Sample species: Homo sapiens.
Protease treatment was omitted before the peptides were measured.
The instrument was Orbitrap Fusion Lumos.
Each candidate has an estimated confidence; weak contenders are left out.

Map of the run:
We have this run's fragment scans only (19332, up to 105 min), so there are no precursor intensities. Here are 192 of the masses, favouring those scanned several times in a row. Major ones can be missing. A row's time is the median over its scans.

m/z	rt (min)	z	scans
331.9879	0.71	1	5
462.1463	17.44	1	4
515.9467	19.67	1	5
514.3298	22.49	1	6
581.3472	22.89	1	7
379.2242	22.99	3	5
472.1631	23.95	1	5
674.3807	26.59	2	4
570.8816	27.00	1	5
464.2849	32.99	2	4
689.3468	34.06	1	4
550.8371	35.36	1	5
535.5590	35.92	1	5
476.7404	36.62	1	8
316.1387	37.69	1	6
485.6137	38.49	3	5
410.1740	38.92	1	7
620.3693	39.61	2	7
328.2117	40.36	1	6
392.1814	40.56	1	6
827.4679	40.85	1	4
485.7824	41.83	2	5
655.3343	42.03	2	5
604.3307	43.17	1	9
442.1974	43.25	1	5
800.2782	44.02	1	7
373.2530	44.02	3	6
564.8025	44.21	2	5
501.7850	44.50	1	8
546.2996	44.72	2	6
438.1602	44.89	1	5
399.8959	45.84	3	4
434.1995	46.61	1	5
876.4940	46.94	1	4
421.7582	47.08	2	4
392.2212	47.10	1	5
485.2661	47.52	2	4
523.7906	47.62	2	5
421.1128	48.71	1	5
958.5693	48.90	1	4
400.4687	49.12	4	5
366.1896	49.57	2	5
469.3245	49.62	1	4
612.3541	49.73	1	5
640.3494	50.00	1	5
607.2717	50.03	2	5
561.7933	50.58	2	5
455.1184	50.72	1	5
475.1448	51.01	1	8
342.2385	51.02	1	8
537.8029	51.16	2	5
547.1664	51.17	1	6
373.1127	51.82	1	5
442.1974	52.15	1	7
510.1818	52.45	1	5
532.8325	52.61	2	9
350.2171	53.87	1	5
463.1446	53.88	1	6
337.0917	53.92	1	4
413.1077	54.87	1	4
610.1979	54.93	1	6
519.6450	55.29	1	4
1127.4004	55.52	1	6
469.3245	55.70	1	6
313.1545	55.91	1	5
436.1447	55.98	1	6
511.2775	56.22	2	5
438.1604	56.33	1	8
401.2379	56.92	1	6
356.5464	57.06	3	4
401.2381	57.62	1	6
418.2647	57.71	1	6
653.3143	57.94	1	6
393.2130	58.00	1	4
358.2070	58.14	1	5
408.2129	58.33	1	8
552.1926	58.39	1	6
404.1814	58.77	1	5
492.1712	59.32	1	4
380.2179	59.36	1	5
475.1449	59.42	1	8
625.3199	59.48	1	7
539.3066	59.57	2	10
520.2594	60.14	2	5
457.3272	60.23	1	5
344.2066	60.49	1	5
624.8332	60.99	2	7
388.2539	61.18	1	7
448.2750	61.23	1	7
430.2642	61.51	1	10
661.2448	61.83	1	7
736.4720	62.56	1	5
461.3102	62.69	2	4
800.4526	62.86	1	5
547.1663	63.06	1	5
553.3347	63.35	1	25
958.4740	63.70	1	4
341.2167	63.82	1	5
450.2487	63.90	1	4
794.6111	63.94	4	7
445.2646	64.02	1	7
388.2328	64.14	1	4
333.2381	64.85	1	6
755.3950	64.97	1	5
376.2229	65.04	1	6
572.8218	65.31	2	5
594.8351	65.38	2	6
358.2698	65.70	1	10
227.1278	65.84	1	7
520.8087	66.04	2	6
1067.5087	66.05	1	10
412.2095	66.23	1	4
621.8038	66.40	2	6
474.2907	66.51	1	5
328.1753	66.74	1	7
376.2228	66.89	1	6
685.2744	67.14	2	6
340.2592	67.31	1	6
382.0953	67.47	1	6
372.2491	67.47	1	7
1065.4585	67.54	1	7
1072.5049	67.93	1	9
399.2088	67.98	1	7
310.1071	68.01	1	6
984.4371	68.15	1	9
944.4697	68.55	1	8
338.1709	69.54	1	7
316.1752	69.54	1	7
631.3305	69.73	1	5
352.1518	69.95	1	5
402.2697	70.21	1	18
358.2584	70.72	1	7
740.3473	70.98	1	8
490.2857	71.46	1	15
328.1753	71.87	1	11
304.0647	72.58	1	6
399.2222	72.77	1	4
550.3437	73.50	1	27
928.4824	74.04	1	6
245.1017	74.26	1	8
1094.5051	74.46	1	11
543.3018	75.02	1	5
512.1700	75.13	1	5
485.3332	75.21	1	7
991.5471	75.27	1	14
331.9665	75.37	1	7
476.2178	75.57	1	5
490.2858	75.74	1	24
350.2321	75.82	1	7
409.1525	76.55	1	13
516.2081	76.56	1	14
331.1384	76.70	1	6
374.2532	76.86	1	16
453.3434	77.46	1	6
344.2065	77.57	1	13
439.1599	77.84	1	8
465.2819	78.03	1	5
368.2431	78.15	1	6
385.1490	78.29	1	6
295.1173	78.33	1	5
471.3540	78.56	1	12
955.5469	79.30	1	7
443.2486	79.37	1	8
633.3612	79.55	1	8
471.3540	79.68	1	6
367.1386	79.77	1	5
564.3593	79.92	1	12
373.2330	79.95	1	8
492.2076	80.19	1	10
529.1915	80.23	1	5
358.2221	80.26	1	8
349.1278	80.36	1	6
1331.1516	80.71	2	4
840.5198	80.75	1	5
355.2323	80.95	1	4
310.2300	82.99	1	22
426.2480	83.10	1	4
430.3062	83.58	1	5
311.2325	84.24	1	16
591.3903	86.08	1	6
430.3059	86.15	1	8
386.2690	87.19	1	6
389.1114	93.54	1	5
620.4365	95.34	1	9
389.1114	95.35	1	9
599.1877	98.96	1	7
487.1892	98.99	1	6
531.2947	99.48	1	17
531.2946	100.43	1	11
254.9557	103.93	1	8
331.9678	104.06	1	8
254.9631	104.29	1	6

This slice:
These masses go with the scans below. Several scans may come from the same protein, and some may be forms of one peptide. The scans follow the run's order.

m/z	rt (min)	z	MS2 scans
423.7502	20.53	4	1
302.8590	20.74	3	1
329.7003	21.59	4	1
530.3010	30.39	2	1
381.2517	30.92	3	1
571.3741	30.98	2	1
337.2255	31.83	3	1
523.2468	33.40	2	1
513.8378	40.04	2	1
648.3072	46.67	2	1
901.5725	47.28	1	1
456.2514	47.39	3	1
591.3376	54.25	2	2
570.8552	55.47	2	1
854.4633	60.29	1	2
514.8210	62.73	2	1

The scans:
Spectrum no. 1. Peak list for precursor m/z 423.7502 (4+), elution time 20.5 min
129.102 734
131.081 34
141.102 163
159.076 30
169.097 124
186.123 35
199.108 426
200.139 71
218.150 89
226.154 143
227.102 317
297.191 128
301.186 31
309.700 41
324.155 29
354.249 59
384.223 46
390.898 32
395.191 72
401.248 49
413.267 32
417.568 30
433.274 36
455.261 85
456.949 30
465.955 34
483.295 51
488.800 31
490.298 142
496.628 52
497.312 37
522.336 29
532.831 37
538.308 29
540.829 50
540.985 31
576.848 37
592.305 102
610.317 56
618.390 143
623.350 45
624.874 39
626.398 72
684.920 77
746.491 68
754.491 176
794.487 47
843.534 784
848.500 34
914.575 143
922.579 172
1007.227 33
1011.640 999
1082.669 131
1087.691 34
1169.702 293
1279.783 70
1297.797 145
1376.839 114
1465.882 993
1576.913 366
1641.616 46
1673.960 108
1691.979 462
Match: PEPAKSAPAPKKGSKKA (very high, 99%)
Source protein: Histone H2B type 1-K (H2BC12, O60814) (or a close relative)
Interpreted peaks: 218.15 [y2]; 433.27 [y4]; 490.30 [y5]; 618.39 [y6]; 309.70 [y6 2+]; 746.49 [y7]; 843.53 [y8]; 914.58 [y9]; 1011.64 [y10]; 1082.67 [y11]; 1169.70 [y12]; 1297.80 [y13]; 684.92 [y14 2+]; 456.95 [y14 3+]; 1465.88 [y15]; 227.10 [b2]; 324.16 [b3]; 395.19 [b4]; 610.32 [b6]; 200.14 [y2-H2O]; 301.19 [y6-NH3 2+]; 413.27 [y8-H2O 2+]; 497.31 [y10-H2O 2+]; 532.83 [y11-H2O 2+]; 576.85 [y12-NH3 2+]; 1279.78 [y13-H2O]; 1576.91 [y16-H2O]; 592.31 [b6-H2O]; 199.11 [a2]; 1691.98 [precursor]; 131.08 [internal SA-CO]; 141.10 [internal PA-CO]; 159.08 [internal SA]; 169.10 [internal PA]; 186.12 [internal KG]; 226.15 [internal PK]; 297.19 [internal PAK]; 354.25 [internal PKK]; 384.22 [internal PAKS]; 401.25 [internal KKGS]; 455.26 [internal PAKSA]; 522.34 [internal PAPKK]; 626.40 [internal PKKGSK]

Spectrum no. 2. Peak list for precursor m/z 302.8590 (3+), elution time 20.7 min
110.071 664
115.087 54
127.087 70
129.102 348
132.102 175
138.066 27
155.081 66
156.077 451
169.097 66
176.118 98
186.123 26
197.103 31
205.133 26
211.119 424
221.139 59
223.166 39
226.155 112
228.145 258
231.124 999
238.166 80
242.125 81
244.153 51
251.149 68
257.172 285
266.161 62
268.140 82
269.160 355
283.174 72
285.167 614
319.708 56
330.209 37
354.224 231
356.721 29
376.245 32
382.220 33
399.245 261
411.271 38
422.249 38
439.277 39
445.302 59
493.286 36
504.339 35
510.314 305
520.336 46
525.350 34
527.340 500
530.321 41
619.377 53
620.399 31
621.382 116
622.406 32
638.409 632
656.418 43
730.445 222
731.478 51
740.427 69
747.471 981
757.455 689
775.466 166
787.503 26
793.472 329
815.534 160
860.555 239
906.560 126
Match: ARGPKKHL (very high, 99%)
Source protein: Small ribosomal subunit protein eS4, X isoform (RPS4X, P62701) (or a close relative)
Interpreted peaks: 132.10 [y1]; 269.16 [y2]; 525.35 [y4]; 622.41 [y5]; 228.15 [b2]; 285.17 [b3]; 382.22 [b4]; 510.31 [b5]; 638.41 [b6]; 319.71 [b6 2+]; 775.47 [b7]; 251.15 [y2-H2O]; 211.12 [b2-NH3]; 268.14 [b3-NH3]; 493.29 [b5-NH3]; 620.40 [b6-H2O]; 621.38 [b6-NH3]; 757.46 [b7-H2O]; 257.17 [a3]; 354.22 [a4]; 747.47 [a7]; 906.56 [precursor]; 127.09 [internal GP-CO]; 155.08 [internal GP]; 226.16 [internal PK]; 238.17 [internal KH-CO]; 266.16 [internal KH]; 283.17 [internal GPK]; 411.27 [internal GPKK]; 439.28 [internal RGPK]; 110.07 [H immonium]

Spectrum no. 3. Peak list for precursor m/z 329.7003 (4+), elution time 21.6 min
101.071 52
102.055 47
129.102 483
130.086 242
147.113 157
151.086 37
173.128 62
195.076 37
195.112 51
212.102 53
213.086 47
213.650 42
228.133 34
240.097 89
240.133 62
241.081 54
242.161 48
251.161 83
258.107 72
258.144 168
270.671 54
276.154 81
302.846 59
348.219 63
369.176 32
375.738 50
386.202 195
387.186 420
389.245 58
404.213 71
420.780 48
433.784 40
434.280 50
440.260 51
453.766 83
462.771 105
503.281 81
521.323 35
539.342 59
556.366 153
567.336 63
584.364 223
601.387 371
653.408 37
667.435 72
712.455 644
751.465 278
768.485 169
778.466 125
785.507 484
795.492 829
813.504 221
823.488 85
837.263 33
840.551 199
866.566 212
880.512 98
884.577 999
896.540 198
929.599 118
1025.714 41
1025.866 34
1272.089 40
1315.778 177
Match: RLRGTKTVQEK (very high, 99%)
Source protein: Large ribosomal subunit protein uL2 (RPL8, P62917)
Interpreted peaks: 147.11 [y1]; 276.15 [y2]; 404.21 [y3]; 503.28 [y4]; 213.65 [b3 2+]; 242.16 [b4 2+]; 584.36 [b5]; 712.46 [b6]; 813.50 [b7]; 129.10 [y1-H2O]; 130.09 [y1-NH3]; 258.14 [y2-H2O]; 386.20 [y3-H2O]; 387.19 [y3-NH3]; 567.34 [b5-NH3]; 348.22 [b6-NH3 2+]; 795.49 [b7-H2O]; 556.37 [a5]; 785.51 [a7]; 1315.78 [precursor]; 101.07 [Q immonium]; 102.06 [E immonium]

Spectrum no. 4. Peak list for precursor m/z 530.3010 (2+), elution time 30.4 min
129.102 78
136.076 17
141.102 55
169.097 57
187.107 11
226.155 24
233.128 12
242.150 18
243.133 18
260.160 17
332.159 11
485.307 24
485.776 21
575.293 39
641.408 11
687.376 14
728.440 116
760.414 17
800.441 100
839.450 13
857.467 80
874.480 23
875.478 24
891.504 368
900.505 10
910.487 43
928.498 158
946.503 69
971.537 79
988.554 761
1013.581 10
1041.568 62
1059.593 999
Match: APYSRPKQL (very high, 99%)
Source protein: THO complex subunit 4 (ALYREF, Q86V81)
Interpreted peaks: 260.16 [y2]; 485.31 [y4]; 641.41 [y5]; 728.44 [y6]; 891.50 [y7]; 988.55 [y8]; 169.10 [b2]; 332.16 [b3]; 575.29 [b5]; 800.44 [b7]; 928.50 [b8]; 242.15 [y2-H2O]; 243.13 [y2-NH3]; 874.48 [y7-NH3]; 971.54 [y8-NH3]; 485.78 [y8-H2O 2+]; 910.49 [b8-H2O]; 141.10 [a2]; 900.51 [a8]; 1059.59 [precursor]; 226.16 [internal PK]; 136.08 [Y immonium]; 875.48 [y7-NH3 iso1]

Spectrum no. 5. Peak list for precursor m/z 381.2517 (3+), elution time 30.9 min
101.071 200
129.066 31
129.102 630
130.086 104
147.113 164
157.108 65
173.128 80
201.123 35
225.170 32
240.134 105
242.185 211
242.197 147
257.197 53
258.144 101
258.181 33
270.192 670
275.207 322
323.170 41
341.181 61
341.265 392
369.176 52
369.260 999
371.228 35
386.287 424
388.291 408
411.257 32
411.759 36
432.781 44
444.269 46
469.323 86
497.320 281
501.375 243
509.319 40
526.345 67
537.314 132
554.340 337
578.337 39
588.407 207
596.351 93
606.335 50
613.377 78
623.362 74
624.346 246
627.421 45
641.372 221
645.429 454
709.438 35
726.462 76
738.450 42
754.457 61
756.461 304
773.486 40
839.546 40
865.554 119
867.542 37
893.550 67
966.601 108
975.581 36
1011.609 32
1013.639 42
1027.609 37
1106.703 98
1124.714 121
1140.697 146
Match: RLVQGSILKK (very high, 99%)
Source protein: Proliferating cell nuclear antigen (PCNA, P12004)
Interpreted peaks: 147.11 [y1]; 275.21 [y2]; 388.29 [y3]; 501.38 [y4]; 588.41 [y5]; 645.43 [y6]; 773.49 [y7]; 270.19 [b2]; 369.26 [b3]; 497.32 [b4]; 554.34 [b5]; 641.37 [b6]; 754.46 [b7]; 867.54 [b8]; 129.10 [y1-H2O]; 130.09 [y1-NH3]; 257.20 [y2-H2O]; 258.18 [y2-NH3]; 627.42 [y6-H2O]; 756.46 [y7-NH3]; 537.31 [b5-NH3]; 623.36 [b6-H2O]; 624.35 [b6-NH3]; 242.20 [a2]; 341.27 [a3]; 469.32 [a4]; 526.35 [a5]; 613.38 [a6]; 726.46 [a7]; 839.55 [a8]; 173.13 [internal SI-CO]; 201.12 [internal SI]; 240.13 [internal GSI-H2O]; 242.19 [internal LK]; 258.14 [internal GSI]; 371.23 [internal GSIL]; 101.07 [Q immonium]

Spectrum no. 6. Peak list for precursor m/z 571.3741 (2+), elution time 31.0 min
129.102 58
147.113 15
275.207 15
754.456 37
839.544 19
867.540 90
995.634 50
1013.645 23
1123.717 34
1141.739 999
The same neutral mass as scan 5, at another charge and at about the same time. The peaks in common include that scan's b7, b8, y1 and y2.
Match: RLVQGSILKK (high, 90%)
Source protein: Proliferating cell nuclear antigen (PCNA, P12004)
Interpreted peaks: 147.11 [y1]; 275.21 [y2]; 754.46 [b7]; 867.54 [b8]; 995.63 [b9]; 129.10 [y1-H2O]; 839.54 [a8]; 1141.74 [precursor]

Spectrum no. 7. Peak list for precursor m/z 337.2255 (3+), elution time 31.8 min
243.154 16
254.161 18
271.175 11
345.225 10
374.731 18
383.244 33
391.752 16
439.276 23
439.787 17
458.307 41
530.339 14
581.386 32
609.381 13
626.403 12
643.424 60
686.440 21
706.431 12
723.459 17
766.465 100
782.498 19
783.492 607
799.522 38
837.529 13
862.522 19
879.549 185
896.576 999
Match: LPRGKGIRL (very high, 99%)
Source protein: Small ribosomal subunit protein eS4, X isoform (RPS4X, P62701) (or a close relative)
Interpreted peaks: 458.31 [y4]; 643.42 [y6]; 799.52 [y7]; 896.58 [y8]; 609.38 [b6]; 439.79 [b8 2+]; 271.18 [y2-NH3]; 626.40 [y6-NH3]; 782.50 [y7-NH3]; 391.75 [y7-NH3 2+]; 879.55 [y8-NH3]; 581.39 [a6]; 254.16 [internal PR]; 439.28 [internal PRGK]

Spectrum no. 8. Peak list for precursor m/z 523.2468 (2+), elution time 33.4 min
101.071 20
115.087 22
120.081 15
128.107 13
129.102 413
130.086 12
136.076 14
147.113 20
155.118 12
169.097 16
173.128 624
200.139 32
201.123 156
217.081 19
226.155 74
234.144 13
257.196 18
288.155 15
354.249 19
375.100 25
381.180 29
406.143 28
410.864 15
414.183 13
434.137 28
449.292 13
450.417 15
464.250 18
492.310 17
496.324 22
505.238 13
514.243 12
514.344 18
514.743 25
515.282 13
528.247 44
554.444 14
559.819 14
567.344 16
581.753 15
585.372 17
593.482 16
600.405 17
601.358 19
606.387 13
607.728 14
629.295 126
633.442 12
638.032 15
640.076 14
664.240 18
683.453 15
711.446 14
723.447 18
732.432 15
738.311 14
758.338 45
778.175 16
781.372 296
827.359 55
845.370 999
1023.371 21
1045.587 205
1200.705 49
Match: TVSETFM(+15.99)SK (very high, 99%)
Source protein: SLIT-ROBO Rho GTPase-activating protein 2 (SRGAP2, O75044) (or a close relative)
Interpreted peaks: 147.11 [y1]; 234.14 [y2]; 381.18 [y3]; 528.25 [y4]; 629.30 [y5]; 758.34 [y6]; 845.37 [y7]; 201.12 [b2]; 288.16 [b3]; 129.10 [y1-H2O]; 130.09 [y1-NH3]; 464.25 [y4-CH4SO]; 781.37 [y7-CH4SO]; 827.36 [y7-H2O]; 414.18 [y7-H2O 2+]; 173.13 [a2]; 514.24 [precursor-H2O 2+]; 217.08 [internal SE]; 120.08 [F immonium]

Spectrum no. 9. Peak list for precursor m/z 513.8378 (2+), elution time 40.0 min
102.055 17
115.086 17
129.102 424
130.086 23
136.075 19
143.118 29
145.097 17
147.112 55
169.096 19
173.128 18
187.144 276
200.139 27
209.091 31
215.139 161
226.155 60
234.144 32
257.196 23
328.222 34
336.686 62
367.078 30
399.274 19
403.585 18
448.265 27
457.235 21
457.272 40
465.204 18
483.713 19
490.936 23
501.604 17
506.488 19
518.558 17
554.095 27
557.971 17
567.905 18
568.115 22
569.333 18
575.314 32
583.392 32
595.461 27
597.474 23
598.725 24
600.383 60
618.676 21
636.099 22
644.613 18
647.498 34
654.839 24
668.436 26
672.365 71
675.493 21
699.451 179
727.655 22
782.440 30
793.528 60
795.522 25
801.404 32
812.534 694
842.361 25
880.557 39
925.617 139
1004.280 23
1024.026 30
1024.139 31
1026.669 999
Match: TLLVRPISK (very high, 99%)
Source protein: Intermembrane lipid transfer protein VPS13B (VPS13B, Q7Z7G8)
Interpreted peaks: 147.11 [y1]; 234.14 [y2]; 600.38 [y5]; 699.45 [y6]; 812.53 [y7]; 925.62 [y8]; 215.14 [b2]; 328.22 [b3]; 583.39 [b5]; 793.53 [b7]; 880.56 [b8]; 129.10 [y1-H2O]; 130.09 [y1-NH3]; 187.14 [a2]; 1026.67 [precursor]

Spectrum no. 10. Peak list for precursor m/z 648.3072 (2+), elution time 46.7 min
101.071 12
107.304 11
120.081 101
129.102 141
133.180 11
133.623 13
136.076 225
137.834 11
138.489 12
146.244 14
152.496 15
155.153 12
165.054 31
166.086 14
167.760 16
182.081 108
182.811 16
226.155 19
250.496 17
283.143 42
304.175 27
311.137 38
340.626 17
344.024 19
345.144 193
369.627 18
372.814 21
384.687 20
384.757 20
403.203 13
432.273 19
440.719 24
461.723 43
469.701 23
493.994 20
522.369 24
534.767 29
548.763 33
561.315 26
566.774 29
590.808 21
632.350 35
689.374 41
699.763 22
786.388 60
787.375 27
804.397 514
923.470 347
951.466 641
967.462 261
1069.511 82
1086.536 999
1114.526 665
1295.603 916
Match: FRKEAGDFYY (very high, 99%)
Source protein: Transcription factor 20 (TCF20, Q9UGU0)
Interpreted peaks: 182.08 [y1]; 345.14 [y2]; 304.18 [b2]; 432.27 [b3]; 561.32 [b4]; 632.35 [b5]; 689.37 [b6]; 804.40 [b7]; 951.47 [b8]; 1114.53 [b9]; 786.39 [b7-H2O]; 787.38 [b7-NH3]; 548.76 [b9-H2O 2+]; 923.47 [a8]; 1086.54 [a9]; 1295.60 [precursor]; 283.14 [internal FY-CO]; 311.14 [internal FY]; 120.08 [F immonium]; 136.08 [Y immonium]

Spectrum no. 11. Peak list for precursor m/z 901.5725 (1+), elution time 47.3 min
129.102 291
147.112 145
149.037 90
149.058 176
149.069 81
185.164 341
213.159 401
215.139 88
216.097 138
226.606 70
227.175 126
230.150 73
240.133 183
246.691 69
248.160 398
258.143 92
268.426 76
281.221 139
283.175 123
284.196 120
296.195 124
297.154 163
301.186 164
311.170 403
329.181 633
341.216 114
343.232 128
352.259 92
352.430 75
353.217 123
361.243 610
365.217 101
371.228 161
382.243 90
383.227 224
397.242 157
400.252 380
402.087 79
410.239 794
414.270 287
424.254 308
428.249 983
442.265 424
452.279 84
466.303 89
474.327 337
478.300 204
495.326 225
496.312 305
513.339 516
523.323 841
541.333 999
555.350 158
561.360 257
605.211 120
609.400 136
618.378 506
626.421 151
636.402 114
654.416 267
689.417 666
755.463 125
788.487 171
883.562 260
Match: IVAGSLITK (very high, 99%)
Source protein: Pre-mRNA-processing factor 40 homolog A (PRPF40A, O75400)
Interpreted peaks: 147.11 [y1]; 248.16 [y2]; 361.24 [y3]; 474.33 [y4]; 561.36 [y5]; 618.38 [y6]; 689.42 [y7]; 788.49 [y8]; 213.16 [b2]; 284.20 [b3]; 341.22 [b4]; 428.25 [b5]; 541.33 [b6]; 654.42 [b7]; 755.46 [b8]; 129.10 [y1-H2O]; 230.15 [y2-H2O]; 343.23 [y3-H2O]; 410.24 [b5-H2O]; 523.32 [b6-H2O]; 636.40 [b7-H2O]; 185.16 [a2]; 400.25 [a5]; 513.34 [a6]; 626.42 [a7]; 883.56 [precursor-H2O]; 215.14 [internal IT]; 216.10 [internal AGS]; 227.18 [internal LI]; 240.13 [internal GSL-H2O]; 258.14 [internal GSL]; 329.18 [internal AGSL]; 371.23 [internal GSLI]

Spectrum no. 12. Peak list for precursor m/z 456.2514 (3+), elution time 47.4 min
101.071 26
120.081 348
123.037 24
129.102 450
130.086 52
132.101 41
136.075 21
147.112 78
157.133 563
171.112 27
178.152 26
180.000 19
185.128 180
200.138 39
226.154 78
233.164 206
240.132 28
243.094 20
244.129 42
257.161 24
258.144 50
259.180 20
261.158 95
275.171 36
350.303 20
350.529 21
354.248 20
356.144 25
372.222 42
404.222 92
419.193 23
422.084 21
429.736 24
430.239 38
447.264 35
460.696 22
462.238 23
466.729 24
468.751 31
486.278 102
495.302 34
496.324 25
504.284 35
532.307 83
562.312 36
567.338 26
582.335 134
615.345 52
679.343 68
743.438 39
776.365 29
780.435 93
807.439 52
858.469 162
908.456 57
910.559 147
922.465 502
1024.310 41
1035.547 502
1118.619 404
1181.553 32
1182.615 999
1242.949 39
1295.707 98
Match: ALFLDKM(+15.99)GSLQK (very high, 99%)
Source protein: Erythroid differentiation-related factor 1 (EDRF1, Q3B7T1)
Interpreted peaks: 147.11 [y1]; 275.17 [y2]; 532.31 [y5]; 679.34 [y6]; 807.44 [y7]; 404.22 [y7 2+]; 922.47 [y8]; 1035.55 [y9]; 1182.62 [y10]; 1295.71 [y11]; 185.13 [b2]; 129.10 [y1-H2O]; 130.09 [y1-NH3]; 257.16 [y2-H2O]; 258.14 [y2-NH3]; 615.35 [y6-CH4SO]; 743.44 [y7-CH4SO]; 372.22 [y7-CH4SO 2+]; 858.47 [y8-CH4SO]; 1118.62 [y10-CH4SO]; 157.13 [a2]; 233.16 [internal LF-CO]; 244.13 [internal DK]; 261.16 [internal LF]; 504.28 [internal FLDK]; 101.07 [Q immonium]; 120.08 [F immonium]

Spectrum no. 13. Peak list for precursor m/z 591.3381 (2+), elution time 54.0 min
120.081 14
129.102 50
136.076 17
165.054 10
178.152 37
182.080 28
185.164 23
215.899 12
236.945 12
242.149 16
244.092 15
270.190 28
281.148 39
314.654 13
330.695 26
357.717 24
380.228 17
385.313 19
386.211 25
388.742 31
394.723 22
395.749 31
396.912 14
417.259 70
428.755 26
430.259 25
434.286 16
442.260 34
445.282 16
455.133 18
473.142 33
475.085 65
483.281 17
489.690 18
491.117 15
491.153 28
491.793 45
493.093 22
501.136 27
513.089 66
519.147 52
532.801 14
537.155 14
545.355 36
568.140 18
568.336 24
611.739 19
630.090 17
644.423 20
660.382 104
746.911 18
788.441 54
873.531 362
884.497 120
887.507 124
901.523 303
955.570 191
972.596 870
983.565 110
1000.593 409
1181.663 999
Match: RLFKDQLVY (very high, 99%)
Source protein: F-box only protein 7 (FBXO7, Q9Y3I1)
Interpreted peaks: 182.08 [y1]; 281.15 [y2]; 270.19 [b2]; 417.26 [b3]; 545.36 [b4]; 660.38 [b5]; 330.70 [b5 2+]; 788.44 [b6]; 394.72 [b6 2+]; 901.52 [b7]; 1000.59 [b8]; 386.21 [b6-NH3 2+]; 884.50 [b7-NH3]; 442.26 [b7-H2O 2+]; 983.57 [b8-NH3]; 491.79 [b8-H2O 2+]; 873.53 [a7]; 972.60 [a8]; 1181.66 [precursor]; 120.08 [F immonium]; 136.08 [Y immonium]

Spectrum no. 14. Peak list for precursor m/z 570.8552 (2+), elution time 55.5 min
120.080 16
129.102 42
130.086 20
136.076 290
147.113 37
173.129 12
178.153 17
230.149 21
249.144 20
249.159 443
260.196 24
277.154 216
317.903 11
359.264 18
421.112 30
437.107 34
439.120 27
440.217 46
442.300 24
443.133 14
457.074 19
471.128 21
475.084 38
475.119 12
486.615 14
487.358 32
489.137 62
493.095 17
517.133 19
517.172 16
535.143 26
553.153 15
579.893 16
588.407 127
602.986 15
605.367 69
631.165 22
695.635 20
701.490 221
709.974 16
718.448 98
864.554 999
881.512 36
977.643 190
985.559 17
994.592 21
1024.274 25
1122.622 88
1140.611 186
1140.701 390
Match: YLYITKVLK (very high, 99%)
Source protein: ER lumen protein-retaining receptor 2 (KDELR2, P33947) (or a close relative)
Interpreted peaks: 147.11 [y1]; 260.20 [y2]; 359.26 [y3]; 487.36 [y4]; 588.41 [y5]; 701.49 [y6]; 864.55 [y7]; 977.64 [y8]; 277.15 [b2]; 440.22 [b3]; 881.51 [b7]; 994.59 [b8]; 129.10 [y1-H2O]; 130.09 [y1-NH3]; 249.16 [a2]; 1140.70 [precursor]; 230.15 [internal TK]; 442.30 [internal ITKV]; 136.08 [Y immonium]

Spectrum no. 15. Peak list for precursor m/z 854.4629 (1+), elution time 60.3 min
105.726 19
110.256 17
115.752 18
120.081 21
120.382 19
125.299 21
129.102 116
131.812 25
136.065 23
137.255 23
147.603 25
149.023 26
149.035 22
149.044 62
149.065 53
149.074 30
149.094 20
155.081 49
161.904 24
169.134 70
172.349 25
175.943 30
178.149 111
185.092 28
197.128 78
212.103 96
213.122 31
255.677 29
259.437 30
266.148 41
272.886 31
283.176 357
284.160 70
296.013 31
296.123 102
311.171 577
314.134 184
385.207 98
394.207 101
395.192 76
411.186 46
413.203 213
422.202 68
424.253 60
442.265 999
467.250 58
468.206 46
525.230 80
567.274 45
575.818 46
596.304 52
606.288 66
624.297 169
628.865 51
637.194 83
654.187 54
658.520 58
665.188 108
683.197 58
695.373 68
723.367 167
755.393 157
Match: VPSEPGGVL (very high, 99%)
Source protein: Tyrosine-protein phosphatase non-receptor type 6 (PTPN6, P29350)
Interpreted peaks: 442.27 [y5]; 755.39 [y8]; 197.13 [b2]; 284.16 [b3]; 413.20 [b4]; 567.27 [b6]; 624.30 [b7]; 723.37 [b8]; 395.19 [b4-H2O]; 606.29 [b7-H2O]; 169.13 [a2]; 385.21 [a4]; 596.30 [a7]; 695.37 [a8]; 212.10 [internal PGG]; 296.12 [internal PSE-H2O]; 311.17 [internal PGGV]; 314.13 [internal PSE]; 411.19 [internal PSEP]; 468.21 [internal PSEPG]; 525.23 [internal PSEPGG]

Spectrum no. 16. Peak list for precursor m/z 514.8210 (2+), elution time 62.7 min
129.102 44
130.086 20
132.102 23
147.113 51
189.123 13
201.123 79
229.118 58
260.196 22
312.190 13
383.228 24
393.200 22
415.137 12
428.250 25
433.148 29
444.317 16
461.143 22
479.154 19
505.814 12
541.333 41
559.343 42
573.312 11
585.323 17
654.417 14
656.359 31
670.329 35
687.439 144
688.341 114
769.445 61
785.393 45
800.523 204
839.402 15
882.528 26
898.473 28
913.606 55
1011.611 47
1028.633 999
Match: DLIKDALLK (very high, 99%)
Source protein: Dicarboxylate carrier SLC25A8 (UCP2, P55851)
Interpreted peaks: 147.11 [y1]; 260.20 [y2]; 444.32 [y4]; 559.34 [y5]; 687.44 [y6]; 800.52 [y7]; 913.61 [y8]; 229.12 [b2]; 585.32 [b5]; 656.36 [b6]; 769.45 [b7]; 882.53 [b8]; 129.10 [y1-H2O]; 130.09 [y1-NH3]; 541.33 [y5-H2O]; 201.12 [a2]; 505.81 [precursor-H2O 2+]; 1028.63 [precursor]; 428.25 [internal IKDA]

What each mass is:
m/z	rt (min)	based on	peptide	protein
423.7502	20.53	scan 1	PEPAKSAPAPKKGSKKA	H2BC12 (or a close relative)
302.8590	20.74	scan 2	ARGPKKHL	RPS4X (or a close relative)
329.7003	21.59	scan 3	RLRGTKTVQEK	RPL8
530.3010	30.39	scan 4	APYSRPKQL	ALYREF
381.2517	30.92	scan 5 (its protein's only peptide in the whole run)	RLVQGSILKK	PCNA (rests on one peptide)
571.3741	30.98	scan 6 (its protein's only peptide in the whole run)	RLVQGSILKK	PCNA (rests on one peptide)
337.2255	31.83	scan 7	LPRGKGIRL	RPS4X (or a close relative)
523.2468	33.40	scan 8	TVSETFM(+15.99)SK	SRGAP2 (or a close relative)
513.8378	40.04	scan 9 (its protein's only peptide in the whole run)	TLLVRPISK	VPS13B (rests on one peptide)
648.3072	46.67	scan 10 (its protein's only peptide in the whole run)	FRKEAGDFYY	TCF20 (rests on one peptide)
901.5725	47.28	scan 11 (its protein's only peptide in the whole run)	IVAGSLITK	PRPF40A (rests on one peptide)
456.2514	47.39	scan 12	ALFLDKM(+15.99)GSLQK	EDRF1
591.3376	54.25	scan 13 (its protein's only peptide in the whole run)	RLFKDQLVY	FBXO7 (rests on one peptide)
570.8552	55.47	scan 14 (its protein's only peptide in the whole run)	YLYITKVLK	KDELR2 (or a close relative) (rests on one peptide)
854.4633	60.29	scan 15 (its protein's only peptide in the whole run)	VPSEPGGVL	PTPN6 (rests on one peptide)
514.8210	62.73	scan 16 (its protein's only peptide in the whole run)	DLIKDALLK	UCP2 (rests on one peptide)

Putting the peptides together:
- Scans 2 and 7: 2 peptides of Small ribosomal subunit protein eS4, X isoform (RPS4X, P62701). These scans cover residues 2-9 and 238-246 of its 263 residues. Each could also come from a close relative.